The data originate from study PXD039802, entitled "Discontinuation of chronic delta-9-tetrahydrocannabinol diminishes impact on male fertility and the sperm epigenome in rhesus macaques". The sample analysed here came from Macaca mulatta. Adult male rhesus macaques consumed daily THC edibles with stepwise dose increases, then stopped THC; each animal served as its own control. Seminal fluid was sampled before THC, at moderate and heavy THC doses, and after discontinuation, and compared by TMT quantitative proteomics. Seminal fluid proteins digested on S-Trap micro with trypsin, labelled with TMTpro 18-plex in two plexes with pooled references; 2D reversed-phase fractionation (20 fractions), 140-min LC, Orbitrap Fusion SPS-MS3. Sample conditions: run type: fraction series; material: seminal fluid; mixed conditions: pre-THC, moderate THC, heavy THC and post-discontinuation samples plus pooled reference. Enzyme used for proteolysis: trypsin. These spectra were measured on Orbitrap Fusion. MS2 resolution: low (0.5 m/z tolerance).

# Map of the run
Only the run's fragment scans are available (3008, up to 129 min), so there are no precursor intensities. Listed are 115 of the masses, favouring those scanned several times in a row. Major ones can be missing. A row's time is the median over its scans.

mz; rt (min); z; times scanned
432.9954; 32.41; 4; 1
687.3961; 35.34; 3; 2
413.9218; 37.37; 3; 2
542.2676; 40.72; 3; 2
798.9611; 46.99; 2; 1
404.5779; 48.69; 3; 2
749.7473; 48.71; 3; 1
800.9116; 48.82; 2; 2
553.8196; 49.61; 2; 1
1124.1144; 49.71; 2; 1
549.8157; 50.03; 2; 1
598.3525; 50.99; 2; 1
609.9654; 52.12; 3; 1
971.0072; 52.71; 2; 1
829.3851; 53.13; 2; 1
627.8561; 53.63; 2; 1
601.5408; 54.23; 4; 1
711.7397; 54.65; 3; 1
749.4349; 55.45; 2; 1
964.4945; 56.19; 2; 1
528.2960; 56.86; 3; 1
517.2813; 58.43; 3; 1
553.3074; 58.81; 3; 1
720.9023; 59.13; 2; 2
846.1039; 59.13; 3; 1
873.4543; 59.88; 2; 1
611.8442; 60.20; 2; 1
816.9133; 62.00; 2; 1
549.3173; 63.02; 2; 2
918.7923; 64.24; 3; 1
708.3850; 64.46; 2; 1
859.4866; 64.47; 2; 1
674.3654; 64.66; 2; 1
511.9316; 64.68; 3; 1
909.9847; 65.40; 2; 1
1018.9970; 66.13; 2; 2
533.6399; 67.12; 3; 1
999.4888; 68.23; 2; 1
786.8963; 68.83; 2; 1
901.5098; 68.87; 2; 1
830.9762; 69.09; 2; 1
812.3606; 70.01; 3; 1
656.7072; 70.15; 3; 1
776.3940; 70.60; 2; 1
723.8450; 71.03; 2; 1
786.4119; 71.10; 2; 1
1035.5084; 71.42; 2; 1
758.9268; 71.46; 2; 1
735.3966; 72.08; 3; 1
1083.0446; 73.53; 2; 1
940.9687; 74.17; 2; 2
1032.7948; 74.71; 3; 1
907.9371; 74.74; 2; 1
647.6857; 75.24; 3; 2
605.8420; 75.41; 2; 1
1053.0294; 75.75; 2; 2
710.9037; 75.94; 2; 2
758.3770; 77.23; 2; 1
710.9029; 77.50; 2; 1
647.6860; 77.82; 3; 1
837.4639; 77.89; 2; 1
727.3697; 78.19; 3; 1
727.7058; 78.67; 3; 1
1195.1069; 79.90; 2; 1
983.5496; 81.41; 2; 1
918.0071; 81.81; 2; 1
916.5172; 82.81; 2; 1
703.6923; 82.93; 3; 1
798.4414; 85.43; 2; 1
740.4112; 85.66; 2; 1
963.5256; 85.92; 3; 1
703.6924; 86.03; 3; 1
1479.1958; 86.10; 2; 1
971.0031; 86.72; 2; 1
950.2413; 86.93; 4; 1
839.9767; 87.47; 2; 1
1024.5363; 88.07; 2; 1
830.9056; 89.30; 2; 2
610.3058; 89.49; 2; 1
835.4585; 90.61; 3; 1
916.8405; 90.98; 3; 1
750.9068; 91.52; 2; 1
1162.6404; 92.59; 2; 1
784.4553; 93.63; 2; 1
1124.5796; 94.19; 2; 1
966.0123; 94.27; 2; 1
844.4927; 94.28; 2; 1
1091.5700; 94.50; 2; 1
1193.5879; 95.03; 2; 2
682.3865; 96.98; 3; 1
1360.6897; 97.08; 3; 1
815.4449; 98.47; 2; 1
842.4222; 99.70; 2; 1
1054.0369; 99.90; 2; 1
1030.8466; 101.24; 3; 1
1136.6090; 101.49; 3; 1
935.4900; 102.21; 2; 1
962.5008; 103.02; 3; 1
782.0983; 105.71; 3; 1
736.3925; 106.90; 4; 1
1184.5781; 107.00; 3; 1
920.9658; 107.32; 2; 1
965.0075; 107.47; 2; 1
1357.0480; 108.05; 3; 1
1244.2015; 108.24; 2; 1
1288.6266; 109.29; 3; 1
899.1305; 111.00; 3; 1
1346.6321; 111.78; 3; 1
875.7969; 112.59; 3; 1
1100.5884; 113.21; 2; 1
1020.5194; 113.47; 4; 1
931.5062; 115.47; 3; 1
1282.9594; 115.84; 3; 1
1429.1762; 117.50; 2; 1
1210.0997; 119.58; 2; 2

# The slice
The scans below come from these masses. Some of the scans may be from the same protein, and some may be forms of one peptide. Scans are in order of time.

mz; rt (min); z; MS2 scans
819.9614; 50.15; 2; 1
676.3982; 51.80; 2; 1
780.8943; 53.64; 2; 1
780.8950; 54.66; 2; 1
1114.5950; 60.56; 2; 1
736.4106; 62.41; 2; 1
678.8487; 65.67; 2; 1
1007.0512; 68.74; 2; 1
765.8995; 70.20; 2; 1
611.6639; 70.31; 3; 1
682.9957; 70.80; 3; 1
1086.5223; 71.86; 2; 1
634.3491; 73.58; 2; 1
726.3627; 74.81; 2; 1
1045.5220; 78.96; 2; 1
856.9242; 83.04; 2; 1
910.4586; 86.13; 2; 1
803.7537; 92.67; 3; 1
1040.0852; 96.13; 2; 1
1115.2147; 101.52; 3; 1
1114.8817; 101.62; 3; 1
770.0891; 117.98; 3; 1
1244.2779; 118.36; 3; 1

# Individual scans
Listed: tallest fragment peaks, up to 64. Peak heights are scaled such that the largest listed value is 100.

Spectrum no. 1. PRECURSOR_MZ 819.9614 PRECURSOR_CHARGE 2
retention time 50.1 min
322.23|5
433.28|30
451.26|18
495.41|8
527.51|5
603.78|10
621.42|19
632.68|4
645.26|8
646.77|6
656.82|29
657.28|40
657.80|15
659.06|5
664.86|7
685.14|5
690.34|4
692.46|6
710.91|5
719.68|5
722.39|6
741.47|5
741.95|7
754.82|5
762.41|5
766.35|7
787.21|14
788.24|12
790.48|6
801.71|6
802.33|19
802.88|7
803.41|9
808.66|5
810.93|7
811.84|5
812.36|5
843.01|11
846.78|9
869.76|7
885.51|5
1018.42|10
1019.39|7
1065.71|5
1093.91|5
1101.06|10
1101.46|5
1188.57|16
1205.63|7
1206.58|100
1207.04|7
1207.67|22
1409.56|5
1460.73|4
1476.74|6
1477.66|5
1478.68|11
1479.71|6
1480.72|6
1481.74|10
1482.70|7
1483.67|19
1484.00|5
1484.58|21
Ions assigned: y1 451.26, y3 621.42, y4 692.46, y8 1206.58, y8++ 603.78, b1 433.28, b3 690.34, b6 1018.42, b8 1188.57, b4-NH3 802.33, p-H2O++ 810.93, b6 isotope 1019.39
Proposed peptide: [+304.2071]-QPC[+57.0215]EQAGLK[+304.2071]
Certainty: confident, 98%
Other contenders: none found
From: Ectonucleoside triphosphate diphosphohydrolase 3 (ENTPD3, A0A5F7ZPG7)

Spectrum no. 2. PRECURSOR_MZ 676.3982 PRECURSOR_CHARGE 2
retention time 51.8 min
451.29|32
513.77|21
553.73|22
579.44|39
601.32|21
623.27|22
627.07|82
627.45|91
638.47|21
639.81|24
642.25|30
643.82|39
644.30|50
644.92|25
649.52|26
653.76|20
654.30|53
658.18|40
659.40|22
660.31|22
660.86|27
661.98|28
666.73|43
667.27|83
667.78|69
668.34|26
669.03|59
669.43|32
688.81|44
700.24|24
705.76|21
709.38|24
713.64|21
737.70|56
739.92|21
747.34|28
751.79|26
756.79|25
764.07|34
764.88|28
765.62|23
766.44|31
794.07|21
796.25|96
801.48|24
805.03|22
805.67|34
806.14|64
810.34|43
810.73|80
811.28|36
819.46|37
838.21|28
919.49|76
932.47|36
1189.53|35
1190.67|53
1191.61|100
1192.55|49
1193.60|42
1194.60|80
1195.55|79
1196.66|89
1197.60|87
Ions assigned: y7 747.34, y9 919.49, b5 819.46, b6 932.47, b4-H2O 700.24, b5-H2O 801.48, p-H2O++ 667.27
Proposed peptide: [+304.2071]-QATLTISSAR
Certainty: probable, 90%
Other contenders: none found
From: Mast/stem cell growth factor receptor (KIT, F6V858)

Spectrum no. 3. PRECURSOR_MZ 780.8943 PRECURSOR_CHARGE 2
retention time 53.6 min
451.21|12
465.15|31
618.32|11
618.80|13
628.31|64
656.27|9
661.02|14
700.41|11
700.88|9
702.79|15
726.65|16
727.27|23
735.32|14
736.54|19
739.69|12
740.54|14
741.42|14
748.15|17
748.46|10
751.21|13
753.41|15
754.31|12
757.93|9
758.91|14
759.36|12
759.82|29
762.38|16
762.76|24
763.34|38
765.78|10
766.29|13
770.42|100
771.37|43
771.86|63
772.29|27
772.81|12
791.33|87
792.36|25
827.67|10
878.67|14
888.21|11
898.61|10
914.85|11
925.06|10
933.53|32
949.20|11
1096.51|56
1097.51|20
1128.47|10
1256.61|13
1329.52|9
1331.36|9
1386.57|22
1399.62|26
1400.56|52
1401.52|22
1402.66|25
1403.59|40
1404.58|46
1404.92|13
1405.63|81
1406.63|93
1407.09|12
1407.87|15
Ions assigned: y7 770.42, y8 933.53, y9 1096.51, b1 465.15, b2 628.31, b3 791.33, b9 1386.57, y6-NH3 656.27, y7-NH3 753.41, a3 763.34, p-H2O++ 771.86, y7 isotope 771.37, b3 isotope 792.36, y9 isotope 1097.51
Proposed peptide: [+304.2071]-C[+57.0215]YYPPTSVNR
Certainty: confident, 99%
Other contenders: none found
From: Polymeric immunoglobulin receptor (PIGR, F6WY82)

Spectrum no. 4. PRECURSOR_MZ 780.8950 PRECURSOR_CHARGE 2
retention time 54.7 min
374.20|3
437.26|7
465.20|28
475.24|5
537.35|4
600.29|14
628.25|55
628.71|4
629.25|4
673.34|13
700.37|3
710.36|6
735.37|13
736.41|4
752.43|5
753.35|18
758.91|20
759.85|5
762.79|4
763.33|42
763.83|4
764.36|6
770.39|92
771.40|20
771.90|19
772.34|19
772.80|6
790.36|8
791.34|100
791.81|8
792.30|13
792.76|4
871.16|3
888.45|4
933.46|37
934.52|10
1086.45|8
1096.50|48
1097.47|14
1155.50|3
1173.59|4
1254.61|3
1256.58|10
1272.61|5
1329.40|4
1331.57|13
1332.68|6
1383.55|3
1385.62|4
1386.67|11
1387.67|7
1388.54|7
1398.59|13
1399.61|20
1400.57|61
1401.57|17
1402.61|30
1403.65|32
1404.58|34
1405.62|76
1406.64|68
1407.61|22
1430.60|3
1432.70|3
The same precursor as scan 3. Recurring here: scan 3's b1, b2, b3, b9, y7, y8 and y9.
Ions assigned: y4 475.24, y6 673.34, y7 770.39, y8 933.46, y9 1096.50, b1 465.20, b2 628.25, b3 791.34, b4 888.45, b6 1086.45, b7 1173.59, b8 1272.61, b9 1386.67, y7-H2O 752.43, y7-NH3 753.35, b7-H2O 1155.50, b8-H2O 1254.61, a1 437.26, a2 600.29, a3 763.33, p-H2O++ 771.90, y7 isotope 771.40, y8 isotope 934.52, y9 isotope 1097.47, b9 isotope 1387.67
Proposed peptide: [+304.2071]-C[+57.0215]YYPPTSVNR
Certainty: confident, 99%
Other contenders: none found
From: Polymeric immunoglobulin receptor (PIGR, F6WY82)

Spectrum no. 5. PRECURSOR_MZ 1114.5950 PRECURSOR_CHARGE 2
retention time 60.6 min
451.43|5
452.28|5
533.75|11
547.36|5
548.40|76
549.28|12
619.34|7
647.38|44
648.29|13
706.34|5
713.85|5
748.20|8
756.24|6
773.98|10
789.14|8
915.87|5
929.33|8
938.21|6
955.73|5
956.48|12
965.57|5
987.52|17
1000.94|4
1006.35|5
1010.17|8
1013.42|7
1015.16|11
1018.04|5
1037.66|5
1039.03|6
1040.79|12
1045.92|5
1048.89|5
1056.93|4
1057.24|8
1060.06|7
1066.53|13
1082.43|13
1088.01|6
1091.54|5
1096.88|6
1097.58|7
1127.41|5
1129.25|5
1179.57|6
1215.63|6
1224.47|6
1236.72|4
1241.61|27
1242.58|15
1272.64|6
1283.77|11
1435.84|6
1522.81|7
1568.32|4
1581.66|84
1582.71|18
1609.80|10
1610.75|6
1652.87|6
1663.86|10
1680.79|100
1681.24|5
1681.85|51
Ions assigned: y1 451.43, y2 548.40, y3 647.38, y6 987.52, y8 1215.63, y9 1272.64, y10 1435.84, y11 1522.81, y12 1609.80, b4 619.34, b5 706.34, b7 956.48, b8 1013.42, b9 1127.41, b10 1241.61, b13 1581.66, b14 1680.79, b10-NH3 1224.47, b14-NH3 1663.86, a14 1652.87, y2 isotope 549.28, y3 isotope 648.29, b10 isotope 1242.58, b13 isotope 1582.71, y12 isotope 1610.75
Proposed peptide: [+304.2071]-GSGISSYGNNPQDVPK[+304.2071]
Certainty: confident, 99%
Other contenders: none found
From: Ectonucleoside triphosphate diphosphohydrolase 3 (ENTPD3, A0A5F7ZPG7)

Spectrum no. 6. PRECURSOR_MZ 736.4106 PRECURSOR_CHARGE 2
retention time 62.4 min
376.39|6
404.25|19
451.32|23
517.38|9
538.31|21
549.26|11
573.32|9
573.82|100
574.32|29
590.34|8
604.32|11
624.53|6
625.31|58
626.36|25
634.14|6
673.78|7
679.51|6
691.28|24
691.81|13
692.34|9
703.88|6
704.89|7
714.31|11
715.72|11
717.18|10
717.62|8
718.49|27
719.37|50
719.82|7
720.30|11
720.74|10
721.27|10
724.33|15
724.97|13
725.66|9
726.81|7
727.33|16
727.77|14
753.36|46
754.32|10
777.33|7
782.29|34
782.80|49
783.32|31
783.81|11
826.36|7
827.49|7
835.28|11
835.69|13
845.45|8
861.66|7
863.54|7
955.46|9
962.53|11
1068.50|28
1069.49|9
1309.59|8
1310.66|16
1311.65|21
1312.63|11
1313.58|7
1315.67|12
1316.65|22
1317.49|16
Ions assigned: y7 753.36, y9 955.46, y10 1068.50, b1 404.25, b2 517.38, b3 604.32, b4 719.37, b6 863.54, b7 962.53, y6-NH3 679.51, b6-H2O 845.45, a1 376.39, a4 691.28, p-H2O++ 727.33, y7 isotope 754.32, y10 isotope 1069.49
Proposed peptide: [+304.2071]-VLSDGSVYTAR
Certainty: confident, 99%
Other contenders: none found
From: Desmocollin 3 (DSC3, F7DB50)

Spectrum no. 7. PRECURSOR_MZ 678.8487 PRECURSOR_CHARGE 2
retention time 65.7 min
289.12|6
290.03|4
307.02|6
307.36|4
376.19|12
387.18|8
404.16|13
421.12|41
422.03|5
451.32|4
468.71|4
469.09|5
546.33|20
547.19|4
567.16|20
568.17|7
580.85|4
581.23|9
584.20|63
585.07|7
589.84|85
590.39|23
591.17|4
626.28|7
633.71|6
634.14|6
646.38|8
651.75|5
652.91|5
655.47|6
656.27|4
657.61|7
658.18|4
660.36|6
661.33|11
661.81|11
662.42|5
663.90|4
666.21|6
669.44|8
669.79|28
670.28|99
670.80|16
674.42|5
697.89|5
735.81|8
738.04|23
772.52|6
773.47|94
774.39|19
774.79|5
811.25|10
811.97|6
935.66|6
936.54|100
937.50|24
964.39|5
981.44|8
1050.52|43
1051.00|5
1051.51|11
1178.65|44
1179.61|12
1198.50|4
Ions assigned: y2 307.02, y3 421.12, y4 584.20, y6 811.25, y8 981.44, b1 376.19, b3 546.33, b4 674.42, b5 773.47, b6 936.54, b7 1050.52, b8 1178.65, y2-H2O 289.12, y3-NH3 404.16, y4-NH3 567.16, y5-NH3 666.21, y8-NH3 964.39, a4 646.38, p-H2O++ 670.28, y3 isotope 422.03, b3 isotope 547.19, y4-NH3 isotope 568.17, y4 isotope 585.07, b5 isotope 774.39, b6 isotope 937.50, b8 isotope 1179.61
Proposed peptide: [+304.2071]-AGLQVYNQC[+57.0215]
Certainty: confident, 99%
Other contenders: none found
From: CD59 glycoprotein (C14H11orf91, A0A5F8AJX4)

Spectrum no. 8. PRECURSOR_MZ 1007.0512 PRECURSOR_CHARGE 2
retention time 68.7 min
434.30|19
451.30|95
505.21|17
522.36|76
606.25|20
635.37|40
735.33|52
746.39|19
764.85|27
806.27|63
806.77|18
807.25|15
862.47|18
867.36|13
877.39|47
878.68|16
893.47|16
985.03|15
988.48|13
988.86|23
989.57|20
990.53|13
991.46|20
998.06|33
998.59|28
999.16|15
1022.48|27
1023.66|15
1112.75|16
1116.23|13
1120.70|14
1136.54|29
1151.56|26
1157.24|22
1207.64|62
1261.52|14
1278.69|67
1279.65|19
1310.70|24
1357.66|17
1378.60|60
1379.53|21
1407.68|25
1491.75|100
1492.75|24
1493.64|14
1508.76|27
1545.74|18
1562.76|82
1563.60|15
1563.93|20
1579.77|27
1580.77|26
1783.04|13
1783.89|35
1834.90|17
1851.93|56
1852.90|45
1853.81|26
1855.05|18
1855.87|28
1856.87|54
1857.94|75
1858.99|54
Ions assigned: y1 451.30, y2 522.36, y3 635.37, y5 862.47, y6 1022.48, y7 1136.54, y8 1207.64, y9 1278.69, y10 1407.68, y11 1508.76, y12 1579.77, b2 505.21, b3 606.25, b4 735.33, b5 806.27, b6 877.39, b7 991.46, b8 1151.56, b10 1378.60, b11 1491.75, b12 1562.76, b12-NH3 1545.74, b1 or y1-NH3 434.30, p-H2O++ 998.06, y6 isotope 1023.66, y9 isotope 1279.65, b10 isotope 1379.53, b11 isotope 1492.75, b12 isotope 1563.60, y12 isotope 1580.77
Proposed peptide: [+304.2071]-EATEAANC[+57.0215]NLLAK[+304.2071]
Certainty: confident, 99%
Other contenders: none found
From: Alpha-2-HS-glycoprotein (AHSG, F6WRS6)

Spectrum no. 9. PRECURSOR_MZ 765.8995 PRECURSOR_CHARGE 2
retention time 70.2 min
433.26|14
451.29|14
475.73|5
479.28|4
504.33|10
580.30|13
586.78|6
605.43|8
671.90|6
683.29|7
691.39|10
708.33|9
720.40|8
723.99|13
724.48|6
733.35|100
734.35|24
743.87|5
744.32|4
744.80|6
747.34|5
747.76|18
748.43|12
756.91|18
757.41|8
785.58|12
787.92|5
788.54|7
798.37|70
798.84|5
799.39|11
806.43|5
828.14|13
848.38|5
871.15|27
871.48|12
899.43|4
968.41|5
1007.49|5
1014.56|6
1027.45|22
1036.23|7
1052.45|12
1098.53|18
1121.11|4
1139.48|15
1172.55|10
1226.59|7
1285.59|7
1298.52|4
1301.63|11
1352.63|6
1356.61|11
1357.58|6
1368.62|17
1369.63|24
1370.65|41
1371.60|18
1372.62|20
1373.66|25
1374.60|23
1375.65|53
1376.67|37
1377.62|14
Ions assigned: y6 733.35, y7 848.38, y9 1052.45, y10 1139.48, b2 479.28, b4 683.29, b5 798.37, b6 899.43, b8 1172.55, b9 1285.59, b10 1356.61, a2 451.29, p-H2O++ 756.91, y6 isotope 734.35, b10 isotope 1357.58
Proposed peptide: [+304.2071]-SSGFDTC[+57.0215]LIAR
Certainty: confident, 99%
Other contenders: none found
From: CD59 glycoprotein (C14H11orf91, A0A5F8AJX4)

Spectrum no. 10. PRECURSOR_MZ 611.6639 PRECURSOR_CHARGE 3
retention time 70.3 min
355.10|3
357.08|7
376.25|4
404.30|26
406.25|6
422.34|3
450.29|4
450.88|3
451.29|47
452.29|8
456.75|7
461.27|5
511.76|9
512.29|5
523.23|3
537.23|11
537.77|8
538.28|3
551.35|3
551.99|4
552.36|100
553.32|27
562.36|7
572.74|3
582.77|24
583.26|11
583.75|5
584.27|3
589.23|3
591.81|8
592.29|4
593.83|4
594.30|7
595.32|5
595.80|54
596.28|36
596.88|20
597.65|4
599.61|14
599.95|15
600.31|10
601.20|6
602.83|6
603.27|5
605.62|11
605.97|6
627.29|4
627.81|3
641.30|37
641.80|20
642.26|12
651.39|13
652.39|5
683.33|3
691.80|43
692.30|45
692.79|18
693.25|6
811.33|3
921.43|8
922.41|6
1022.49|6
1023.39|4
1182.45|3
Ions assigned: y1 451.29, y2 552.36, y3 651.39, y4 811.33, y5++ 456.75, b5 921.43, b5++ 461.27, b6 1022.49, b6++ 511.76, b7 1182.45, b7++ 591.81, b8++ 641.30, b9++ 692.30, b7-H2O++ 582.77, p-H2O+++ 605.62, y1 isotope 452.29, y2 isotope 553.32, y3 isotope 652.39, b5 isotope 922.41, b6 isotope 1023.39
Proposed peptide: [+304.2071]-LEC[+57.0215]DVTC[+57.0215]VTK[+304.2071]
Certainty: confident, 99%
Other contenders: none found
From: Serine peptidase inhibitor, Kunitz type 4 (SPINT4, F7E004)

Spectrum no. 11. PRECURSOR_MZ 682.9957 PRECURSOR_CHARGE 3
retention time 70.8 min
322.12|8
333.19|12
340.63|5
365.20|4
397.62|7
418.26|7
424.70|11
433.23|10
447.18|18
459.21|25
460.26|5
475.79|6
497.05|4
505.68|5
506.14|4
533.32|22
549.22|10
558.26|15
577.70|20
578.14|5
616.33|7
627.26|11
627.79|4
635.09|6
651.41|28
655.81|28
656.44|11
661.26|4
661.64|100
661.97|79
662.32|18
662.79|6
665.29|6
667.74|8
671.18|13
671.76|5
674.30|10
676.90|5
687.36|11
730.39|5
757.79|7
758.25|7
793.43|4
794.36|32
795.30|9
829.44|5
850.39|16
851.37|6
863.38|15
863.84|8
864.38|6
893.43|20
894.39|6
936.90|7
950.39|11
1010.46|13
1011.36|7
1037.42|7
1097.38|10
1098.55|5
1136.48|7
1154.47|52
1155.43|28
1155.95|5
Ions assigned: y2 322.12, y3 459.21, y4 558.26, y5 687.36, y6 850.39, y7 1010.46, y8 1097.38, y8++ 549.22, y9 1154.47, y9++ 577.70, y10++ 627.26, y12++ 757.79, b1 418.26, b2 533.32, b4 794.36, b5 893.43, b5++ 447.18, b6 950.39, b7 1037.42, b12++ 863.38, b13++ 936.90, y9-H2O 1136.48, b3-H2O 662.32, b9-H2O++ 671.76, y3 isotope 460.26, b4 isotope 795.30, y6 isotope 851.37, b5 isotope 894.39, y7 isotope 1011.36, y8 isotope 1098.55, y9 isotope 1155.43
Proposed peptide: [+304.2071]-LDM[+15.9949]NVGSC[+57.0215]YEVHFR
Certainty: confident, 99%
Other contenders: none found
From: Serine peptidase inhibitor, Kunitz type 4 (SPINT4, F7E004)

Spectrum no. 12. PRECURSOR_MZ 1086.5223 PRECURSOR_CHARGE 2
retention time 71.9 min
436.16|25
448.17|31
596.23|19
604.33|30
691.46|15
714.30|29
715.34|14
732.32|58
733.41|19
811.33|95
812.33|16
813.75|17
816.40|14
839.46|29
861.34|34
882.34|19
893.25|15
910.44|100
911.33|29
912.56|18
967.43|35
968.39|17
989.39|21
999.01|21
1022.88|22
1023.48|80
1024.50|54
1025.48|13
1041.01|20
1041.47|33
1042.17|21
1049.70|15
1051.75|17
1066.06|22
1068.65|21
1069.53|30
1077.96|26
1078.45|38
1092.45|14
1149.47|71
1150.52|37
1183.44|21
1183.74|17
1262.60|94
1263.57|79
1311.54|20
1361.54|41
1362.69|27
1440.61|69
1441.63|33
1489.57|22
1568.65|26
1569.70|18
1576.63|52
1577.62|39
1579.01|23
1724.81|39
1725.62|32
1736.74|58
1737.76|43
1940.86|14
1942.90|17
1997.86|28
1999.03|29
Ions assigned: y3 448.17, y5 604.33, y6 732.32, y7 861.34, y8 989.39, y9 1149.47, y10 1262.60, y11 1361.54, y12 1489.57, y13 1576.63, y14 1736.74, b1 436.16, b2 596.23, b4 811.33, b5 910.44, b6 1023.48, b7 1183.44, b8 1311.54, b9 1440.61, b10 1568.65, b12 1724.81, b14 1997.86, y6-H2O 714.30, b5-NH3 893.25, a5 882.34, p-NH3++ 1078.45, y6 isotope 733.41, b4 isotope 812.33, b5 isotope 911.33, b6 isotope 1024.50, y9 isotope 1150.52, y10 isotope 1263.57, y11 isotope 1362.69, b9 isotope 1441.63, b10 isotope 1569.70, y13 isotope 1577.62, b12 isotope 1725.62, y14 isotope 1737.76, b14 isotope 1999.03
Proposed peptide: [+304.2071]-MC[+57.0215]SQVLC[+57.0215]QEQGVC[+57.0215]IR
Certainty: confident, 99%
Other contenders: none found
From: Hyaluronidase (EGK_14090, A0A8J8Y560)

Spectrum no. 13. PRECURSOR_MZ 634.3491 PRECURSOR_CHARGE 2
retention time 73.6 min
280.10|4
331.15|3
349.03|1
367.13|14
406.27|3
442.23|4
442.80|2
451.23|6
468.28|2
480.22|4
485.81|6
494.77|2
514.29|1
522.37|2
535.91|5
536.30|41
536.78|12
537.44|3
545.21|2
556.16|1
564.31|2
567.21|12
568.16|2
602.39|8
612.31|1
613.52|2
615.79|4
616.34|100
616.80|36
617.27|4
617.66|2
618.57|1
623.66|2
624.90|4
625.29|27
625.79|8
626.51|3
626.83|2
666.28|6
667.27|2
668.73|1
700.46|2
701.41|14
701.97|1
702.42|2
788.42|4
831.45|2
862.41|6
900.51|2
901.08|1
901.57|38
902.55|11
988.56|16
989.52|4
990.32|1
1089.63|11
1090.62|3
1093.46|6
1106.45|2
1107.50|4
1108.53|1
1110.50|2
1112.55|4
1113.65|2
Ions assigned: y2 280.10, y3 367.13, y4 480.22, y5 567.21, y6 666.28, y8 862.41, b1 406.27, b3 602.39, b4 701.41, b5 788.42, b6 901.57, b7 988.56, b8 1089.63, p-H2O++ 625.29, y5 isotope 568.16, y6 isotope 667.27, b6 isotope 902.55, b7 isotope 989.52, b8 isotope 1090.62
Proposed peptide: [+304.2071]-TPVVSISTC[+57.0215]
Certainty: confident, 99%
Other contenders: none found
From: BPI fold containing family B member 2 (BPIFB2, A0A5F7Z812)

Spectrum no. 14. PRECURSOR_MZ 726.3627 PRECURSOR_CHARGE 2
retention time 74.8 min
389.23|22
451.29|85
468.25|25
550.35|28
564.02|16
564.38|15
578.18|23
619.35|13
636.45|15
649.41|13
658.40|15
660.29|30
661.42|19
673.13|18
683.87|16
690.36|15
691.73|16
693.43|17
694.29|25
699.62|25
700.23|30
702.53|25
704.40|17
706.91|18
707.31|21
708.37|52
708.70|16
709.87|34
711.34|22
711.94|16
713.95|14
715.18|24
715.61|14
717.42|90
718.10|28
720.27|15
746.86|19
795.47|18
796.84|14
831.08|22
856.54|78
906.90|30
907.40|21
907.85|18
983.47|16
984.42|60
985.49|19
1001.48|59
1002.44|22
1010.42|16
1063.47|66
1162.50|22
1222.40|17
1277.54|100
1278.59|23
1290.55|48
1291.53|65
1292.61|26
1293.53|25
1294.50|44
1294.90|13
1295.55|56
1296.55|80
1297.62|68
Ions assigned: y3 389.23, y5 619.35, y8 984.42, b1 468.25, b3 702.53, b6 1063.47, b7 1162.50, b8 1277.54, p-H2O++ 717.42, y8 isotope 985.49, b8 isotope 1278.59
Proposed peptide: [+304.2071]-YFSMTEVDR
Certainty: confident, 98%
Other contenders: none found
From: Arginase (ARG1, A0A5F8AE86)

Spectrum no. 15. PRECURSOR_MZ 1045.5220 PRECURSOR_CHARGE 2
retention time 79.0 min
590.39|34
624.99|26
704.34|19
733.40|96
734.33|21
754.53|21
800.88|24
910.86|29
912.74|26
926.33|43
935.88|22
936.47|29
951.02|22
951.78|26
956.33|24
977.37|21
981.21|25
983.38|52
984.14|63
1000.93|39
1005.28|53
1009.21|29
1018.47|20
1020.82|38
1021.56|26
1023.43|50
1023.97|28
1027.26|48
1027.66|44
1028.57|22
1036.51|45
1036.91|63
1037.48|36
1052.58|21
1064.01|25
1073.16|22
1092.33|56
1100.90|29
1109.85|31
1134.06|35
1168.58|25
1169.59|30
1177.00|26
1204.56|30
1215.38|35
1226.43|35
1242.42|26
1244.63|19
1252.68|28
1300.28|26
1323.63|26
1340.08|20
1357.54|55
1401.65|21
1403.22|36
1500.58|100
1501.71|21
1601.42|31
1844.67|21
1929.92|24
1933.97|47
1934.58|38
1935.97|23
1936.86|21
Against scan 9, the neutral mass is about 559.24 Da heavier. The peaks in common include that scan's y6 and y9. Shifted by that mass: that scan's b4 to 1242.42 (b9 here), b5 to 1357.54 (b10 here), b9 to 1844.67 (b14 here).
Ions assigned: y6 733.40, y9 1052.58, y11 1226.43, y13 1500.58, b3 590.39, b4 704.34, b9 1242.42, b10 1357.54, b14 1844.67, y8-H2O 977.37, b7-NH3 1021.56, p-H2O++ 1036.51, y6 isotope 734.33, y13 isotope 1501.71
Proposed peptide: [+304.2071]-TAINC[+57.0215]SSGFDTC[+57.0215]LIAR
Certainty: confident, 99%
Other contenders: none found
From: CD59 glycoprotein (C14H11orf91, A0A5F8AJX4)

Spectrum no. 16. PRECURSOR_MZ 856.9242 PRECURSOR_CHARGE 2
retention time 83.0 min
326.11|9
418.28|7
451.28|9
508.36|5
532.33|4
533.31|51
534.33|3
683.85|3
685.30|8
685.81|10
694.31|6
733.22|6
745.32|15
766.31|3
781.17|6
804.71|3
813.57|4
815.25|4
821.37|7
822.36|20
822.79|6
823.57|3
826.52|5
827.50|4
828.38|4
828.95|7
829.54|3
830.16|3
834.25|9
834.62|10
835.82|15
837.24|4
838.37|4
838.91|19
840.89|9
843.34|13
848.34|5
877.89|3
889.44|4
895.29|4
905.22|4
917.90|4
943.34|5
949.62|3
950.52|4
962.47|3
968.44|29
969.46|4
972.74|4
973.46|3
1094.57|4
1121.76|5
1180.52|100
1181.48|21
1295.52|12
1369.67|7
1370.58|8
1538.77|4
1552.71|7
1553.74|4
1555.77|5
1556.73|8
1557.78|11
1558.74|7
Ions assigned: y6 766.31, y8 968.44, y10 1180.52, y11 1295.52, b1 418.28, b2 533.31, b4 745.32, b7 1094.57, b11 1538.77, y8-H2O 950.52, b2 isotope 534.33, y8 isotope 969.46, y10 isotope 1181.48
Proposed peptide: [+304.2071]-LDPDMAFC[+57.0215]ANVR
Certainty: confident, 99%
Other contenders: none found
From: Procollagen-lysine,2-oxoglutarate 5-dioxygenase 1 (EGK_00241, G7MGW2)

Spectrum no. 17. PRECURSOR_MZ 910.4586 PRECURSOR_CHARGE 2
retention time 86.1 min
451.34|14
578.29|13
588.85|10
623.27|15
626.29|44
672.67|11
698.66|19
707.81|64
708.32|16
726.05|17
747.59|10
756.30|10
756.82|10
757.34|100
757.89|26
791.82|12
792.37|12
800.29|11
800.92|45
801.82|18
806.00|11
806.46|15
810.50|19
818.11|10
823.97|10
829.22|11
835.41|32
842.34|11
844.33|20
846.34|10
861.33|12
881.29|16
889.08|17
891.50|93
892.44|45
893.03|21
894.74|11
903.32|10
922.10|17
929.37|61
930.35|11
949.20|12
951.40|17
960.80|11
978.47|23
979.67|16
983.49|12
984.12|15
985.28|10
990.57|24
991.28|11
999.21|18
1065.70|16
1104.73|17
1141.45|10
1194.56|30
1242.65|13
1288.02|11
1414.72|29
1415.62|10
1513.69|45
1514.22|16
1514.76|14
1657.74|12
Ions assigned: y6 626.29, y8 842.34, y9 929.37, y11 1141.45, y12 1242.65, b2 578.29, b4 792.37, b5 891.50, b6 978.47, b7 1065.70, b8 1194.56, b10 1414.72, b11 1513.69, b5 isotope 892.44, y9 isotope 930.35, b6 isotope 979.67, b10 isotope 1415.62
Proposed peptide: [+304.2071]-C[+57.0215]ITLVSSEGYVSSN
Certainty: confident, 99%
Other contenders: none found
From: Polymeric immunoglobulin receptor (PIGR, F6WY82)

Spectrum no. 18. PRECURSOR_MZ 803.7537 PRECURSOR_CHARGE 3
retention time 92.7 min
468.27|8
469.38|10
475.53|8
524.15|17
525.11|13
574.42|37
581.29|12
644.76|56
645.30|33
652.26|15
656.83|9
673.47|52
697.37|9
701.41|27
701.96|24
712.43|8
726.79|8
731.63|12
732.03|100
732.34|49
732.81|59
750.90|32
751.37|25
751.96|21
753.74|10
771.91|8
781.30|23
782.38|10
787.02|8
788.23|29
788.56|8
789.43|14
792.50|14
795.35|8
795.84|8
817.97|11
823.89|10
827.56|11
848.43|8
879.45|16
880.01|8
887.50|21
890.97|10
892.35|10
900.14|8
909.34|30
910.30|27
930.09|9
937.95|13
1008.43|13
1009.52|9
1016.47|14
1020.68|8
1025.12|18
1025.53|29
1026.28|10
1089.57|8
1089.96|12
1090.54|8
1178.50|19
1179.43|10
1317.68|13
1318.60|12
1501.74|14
Ions assigned: y4 524.15, y5 652.26, y6 781.30, y7 909.34, y8 1008.43, y10 1178.50, y12++ 697.37, b5 887.50, b6 1016.47, b9++ 644.76, b10++ 701.41, b11++ 750.90, b13++ 879.45, b15++ 1025.12, b16++ 1089.96, y7-NH3 892.35, y6 isotope 782.38, y8 isotope 1009.52, y10 isotope 1179.43
Proposed peptide: [+304.2071]-C[+57.0215]PLLVESQGLVQEQYEGR
Certainty: confident, 99%
Other contenders: none found
From: Polymeric immunoglobulin receptor (PIGR, F6WY82)

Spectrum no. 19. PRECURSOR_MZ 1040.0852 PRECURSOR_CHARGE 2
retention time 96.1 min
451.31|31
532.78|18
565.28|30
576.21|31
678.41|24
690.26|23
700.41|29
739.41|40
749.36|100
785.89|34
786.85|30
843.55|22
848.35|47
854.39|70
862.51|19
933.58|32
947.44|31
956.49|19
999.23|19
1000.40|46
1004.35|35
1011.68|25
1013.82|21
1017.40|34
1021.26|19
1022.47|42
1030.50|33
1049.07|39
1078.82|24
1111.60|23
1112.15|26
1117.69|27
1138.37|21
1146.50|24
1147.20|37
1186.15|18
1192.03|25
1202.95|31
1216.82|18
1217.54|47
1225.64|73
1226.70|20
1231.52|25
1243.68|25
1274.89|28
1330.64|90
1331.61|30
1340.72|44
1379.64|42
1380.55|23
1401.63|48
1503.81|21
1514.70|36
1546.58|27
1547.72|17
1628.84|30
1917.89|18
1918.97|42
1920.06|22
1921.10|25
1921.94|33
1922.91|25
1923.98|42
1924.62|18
Ions assigned: y1 451.31, y2 565.28, y3 678.41, y4 749.36, y5 862.51, y6 933.58, y8 1225.64, y9 1340.72, y10 1503.81, b3 576.21, b4 739.41, b5 854.39, b6 1017.40, b7 1146.50, b8 1217.54, b9 1330.64, b10 1401.63, b11 1514.70, b12 1628.84, y8 isotope 1226.70, b9 isotope 1331.61
Proposed peptide: [+304.2071]-GTIYDYEAIALNK[+304.2071]
Certainty: confident, 99%
Other contenders: none found
From: Glutathione peroxidase (GPX5, F6Q074)

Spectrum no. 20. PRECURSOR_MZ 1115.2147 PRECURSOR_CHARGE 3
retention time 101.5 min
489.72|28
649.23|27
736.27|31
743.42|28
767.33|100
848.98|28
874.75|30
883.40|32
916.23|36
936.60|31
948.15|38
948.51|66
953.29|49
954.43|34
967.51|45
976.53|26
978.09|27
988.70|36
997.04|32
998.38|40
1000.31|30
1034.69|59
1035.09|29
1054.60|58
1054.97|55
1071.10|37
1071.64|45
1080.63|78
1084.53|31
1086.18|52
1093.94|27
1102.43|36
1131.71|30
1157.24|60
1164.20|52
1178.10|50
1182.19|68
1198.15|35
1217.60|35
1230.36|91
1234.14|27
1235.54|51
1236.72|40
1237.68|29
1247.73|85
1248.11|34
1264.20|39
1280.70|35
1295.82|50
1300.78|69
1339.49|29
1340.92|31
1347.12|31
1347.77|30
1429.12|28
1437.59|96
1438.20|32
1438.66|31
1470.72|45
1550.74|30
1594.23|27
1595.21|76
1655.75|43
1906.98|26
Ions assigned: y5 649.23, y6 736.27, y8 948.51, y11 1235.54, y13 1437.59, y14 1550.74, y20++ 1131.71, b4 767.33, b6 967.51, b7 1080.63, b12 1655.75, b14++ 953.29, b15++ 997.04, b16++ 1054.60, b19++ 1198.15, b20++ 1247.73, b22++ 1347.77, b24++ 1470.72, b22-NH3++ 1339.49, y11 isotope 1236.72
Proposed peptide: [+304.2071]-ALYDAELSQMQTHISDTSVVLSMDNNR as its M+1 isotope
Certainty: probable, 90%
Other contenders: none found
From: Keratin, type II cytoskeletal 6A (KRT6A, P02538, Homo sapiens) (or a close relative), a common contaminant

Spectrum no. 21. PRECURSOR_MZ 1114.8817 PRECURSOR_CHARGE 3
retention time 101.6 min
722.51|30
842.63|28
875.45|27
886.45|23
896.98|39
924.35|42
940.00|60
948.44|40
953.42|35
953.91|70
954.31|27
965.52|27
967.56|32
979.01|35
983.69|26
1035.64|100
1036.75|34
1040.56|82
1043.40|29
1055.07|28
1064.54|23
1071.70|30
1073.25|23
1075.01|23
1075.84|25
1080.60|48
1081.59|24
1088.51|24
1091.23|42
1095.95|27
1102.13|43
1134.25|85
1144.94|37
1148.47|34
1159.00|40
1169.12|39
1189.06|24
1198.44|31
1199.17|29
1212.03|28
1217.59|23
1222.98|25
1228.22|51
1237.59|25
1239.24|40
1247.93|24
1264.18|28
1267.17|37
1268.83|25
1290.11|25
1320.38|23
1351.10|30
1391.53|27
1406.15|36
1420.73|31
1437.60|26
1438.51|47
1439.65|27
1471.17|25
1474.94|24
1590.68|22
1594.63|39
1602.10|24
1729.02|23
Ions assigned: y8 948.44, y13 1437.60, y19++ 1088.51, b6 967.56, b7 1080.60, b13++ 896.98, b14++ 953.91, b18++ 1148.47, b19++ 1198.44, b20++ 1247.93, b24++ 1471.17, y11-H2O 1217.59, y21++ or b19-H2O++ 1189.06, b7 isotope 1081.59
Proposed peptide: [+304.2071]-ALYDAELSQMQTHISDTSVVLSMDNNR
Certainty: probable, 90%
Other contenders: none found
From: Keratin, type II cytoskeletal 6A (KRT6A, P02538, Homo sapiens) (or a close relative), a common contaminant

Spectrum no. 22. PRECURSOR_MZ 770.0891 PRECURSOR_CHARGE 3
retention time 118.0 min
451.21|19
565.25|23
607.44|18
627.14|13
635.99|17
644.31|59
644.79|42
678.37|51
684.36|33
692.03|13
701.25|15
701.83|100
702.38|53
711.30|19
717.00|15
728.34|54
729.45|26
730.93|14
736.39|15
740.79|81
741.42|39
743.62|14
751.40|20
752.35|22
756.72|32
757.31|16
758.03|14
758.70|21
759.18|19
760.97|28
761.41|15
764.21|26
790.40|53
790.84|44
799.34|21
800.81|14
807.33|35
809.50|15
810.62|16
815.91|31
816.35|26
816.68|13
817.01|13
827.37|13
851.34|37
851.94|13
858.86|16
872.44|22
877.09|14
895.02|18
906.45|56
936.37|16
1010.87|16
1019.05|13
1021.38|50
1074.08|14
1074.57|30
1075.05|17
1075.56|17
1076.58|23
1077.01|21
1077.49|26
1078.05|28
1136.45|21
Ions assigned: y5 607.44, y6 678.37, y7 807.33, y8 906.45, y9 1021.38, y10 1136.45, b4 816.35, b8++ 644.31, b9++ 701.83, b10++ 751.40, b11++ 815.91, b12++ 851.34, b15++ 1010.87, p-H2O+++ 764.21
Proposed peptide: [+304.2071]-RLEIINEDDVEAYVGLR
Certainty: confident, 99%
Other contenders: none found
From: Tyrosine-protein kinase receptor (NTRK2, F7DGW1)

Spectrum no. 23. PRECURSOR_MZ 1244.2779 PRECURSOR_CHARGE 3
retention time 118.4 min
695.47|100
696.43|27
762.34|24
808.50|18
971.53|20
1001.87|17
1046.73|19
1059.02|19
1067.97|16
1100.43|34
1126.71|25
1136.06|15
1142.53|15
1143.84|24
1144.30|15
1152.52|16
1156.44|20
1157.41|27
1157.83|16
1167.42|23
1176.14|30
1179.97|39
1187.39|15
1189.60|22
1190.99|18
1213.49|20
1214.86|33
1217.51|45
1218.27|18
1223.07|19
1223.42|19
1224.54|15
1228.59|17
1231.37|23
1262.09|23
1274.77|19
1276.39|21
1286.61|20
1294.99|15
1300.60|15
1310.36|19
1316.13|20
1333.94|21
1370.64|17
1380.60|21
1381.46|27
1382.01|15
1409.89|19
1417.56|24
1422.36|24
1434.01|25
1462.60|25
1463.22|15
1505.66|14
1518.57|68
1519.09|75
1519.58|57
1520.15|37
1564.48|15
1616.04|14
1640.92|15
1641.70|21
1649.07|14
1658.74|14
Ions assigned: y3 695.47, y4 808.50, y5 971.53, y6 1100.43, y8 1286.61, y11 1616.04, y18++ 1213.49, b20++ 1223.42, b22++ 1316.13, b23++ 1380.60, b25++ 1519.09, b27++ 1640.92, y17++ or b19-H2O++ 1156.44, y3 isotope 696.43
Proposed peptide: [+304.2071]-MDC[+57.0215]HGGVSGTIYEYGALTIDGEEYIPFK[+304.2071]
Certainty: probable, 90%
Other contenders: none found
From: a variant or close relative of Glutathione peroxidase (GPX5, F6Q074)

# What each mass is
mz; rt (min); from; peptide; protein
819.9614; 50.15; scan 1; [+304.2071]-QPC[+57.0215]EQAGLK[+304.2071]; ENTPD3
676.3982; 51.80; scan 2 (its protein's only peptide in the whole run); [+304.2071]-QATLTISSAR; KIT (rests on one peptide)
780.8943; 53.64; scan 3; [+304.2071]-C[+57.0215]YYPPTSVNR; PIGR
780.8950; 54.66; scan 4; [+304.2071]-C[+57.0215]YYPPTSVNR; PIGR
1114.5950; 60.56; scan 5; [+304.2071]-GSGISSYGNNPQDVPK[+304.2071]; ENTPD3
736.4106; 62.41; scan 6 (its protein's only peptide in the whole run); [+304.2071]-VLSDGSVYTAR; DSC3 (rests on one peptide)
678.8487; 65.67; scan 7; [+304.2071]-AGLQVYNQC[+57.0215]; C14H11orf91
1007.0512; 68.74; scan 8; [+304.2071]-EATEAANC[+57.0215]NLLAK[+304.2071]; AHSG
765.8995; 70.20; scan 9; [+304.2071]-SSGFDTC[+57.0215]LIAR; C14H11orf91
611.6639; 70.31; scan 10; [+304.2071]-LEC[+57.0215]DVTC[+57.0215]VTK[+304.2071]; SPINT4
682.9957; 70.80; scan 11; [+304.2071]-LDM[+15.9949]NVGSC[+57.0215]YEVHFR; SPINT4
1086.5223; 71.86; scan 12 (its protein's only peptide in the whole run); [+304.2071]-MC[+57.0215]SQVLC[+57.0215]QEQGVC[+57.0215]IR; Hyaluronidase (A0A8J8Y560) (rests on one peptide)
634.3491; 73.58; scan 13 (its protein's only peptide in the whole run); [+304.2071]-TPVVSISTC[+57.0215]; BPIFB2 (rests on one peptide)
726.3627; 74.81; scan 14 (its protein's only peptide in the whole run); [+304.2071]-YFSMTEVDR; ARG1 (rests on one peptide)
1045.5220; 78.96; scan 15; [+304.2071]-TAINC[+57.0215]SSGFDTC[+57.0215]LIAR; C14H11orf91
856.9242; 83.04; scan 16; [+304.2071]-LDPDMAFC[+57.0215]ANVR; Procollagen-lysine,2-oxoglutarate 5-dioxygenase 1 (G7MGW2)
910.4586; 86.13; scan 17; [+304.2071]-C[+57.0215]ITLVSSEGYVSSN; PIGR
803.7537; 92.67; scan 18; [+304.2071]-C[+57.0215]PLLVESQGLVQEQYEGR; PIGR
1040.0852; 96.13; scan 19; [+304.2071]-GTIYDYEAIALNK[+304.2071]; GPX5
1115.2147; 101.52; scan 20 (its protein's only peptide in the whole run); [+304.2071]-ALYDAELSQMQTHISDTSVVLSMDNNR as its M+1 isotope; KRT6A of Homo sapiens (or a close relative), a contaminant (rests on one peptide)
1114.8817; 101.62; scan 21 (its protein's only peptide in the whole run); [+304.2071]-ALYDAELSQMQTHISDTSVVLSMDNNR; KRT6A of Homo sapiens (or a close relative), a contaminant (rests on one peptide)
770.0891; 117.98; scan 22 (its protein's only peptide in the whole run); [+304.2071]-RLEIINEDDVEAYVGLR; NTRK2 (rests on one peptide)
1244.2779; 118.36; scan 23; [+304.2071]-MDC[+57.0215]HGGVSGTIYEYGALTIDGEEYIPFK[+304.2071]; a variant or close relative of GPX5

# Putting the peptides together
- Scans 1 and 5: 2 peptides of Ectonucleoside triphosphate diphosphohydrolase 3 (ENTPD3, A0A5F7ZPG7). These scans cover residues 13-21 and 101-116 of its 534 residues.
- Scans 3, 4, 17 and 18: 3 peptides of Polymeric immunoglobulin receptor (PIGR, F6WY82). These scans cover residues 40-49, 64-77 and 395-412 of its 764 residues.
- Scans 7, 9 and 15: 3 peptides of CD59 glycoprotein (C14H11orf91, A0A5F8AJX4). These scans cover residues 106-130 of its 194 residues.
- Scans 10 and 11: 2 peptides of Serine peptidase inhibitor, Kunitz type 4 (SPINT4, F7E004). These scans cover residues 43-56 and 85-94 of its 101 residues.
- Scans 19 and 23: 2 peptides of Glutathione peroxidase (GPX5, F6Q074) or of its close relatives.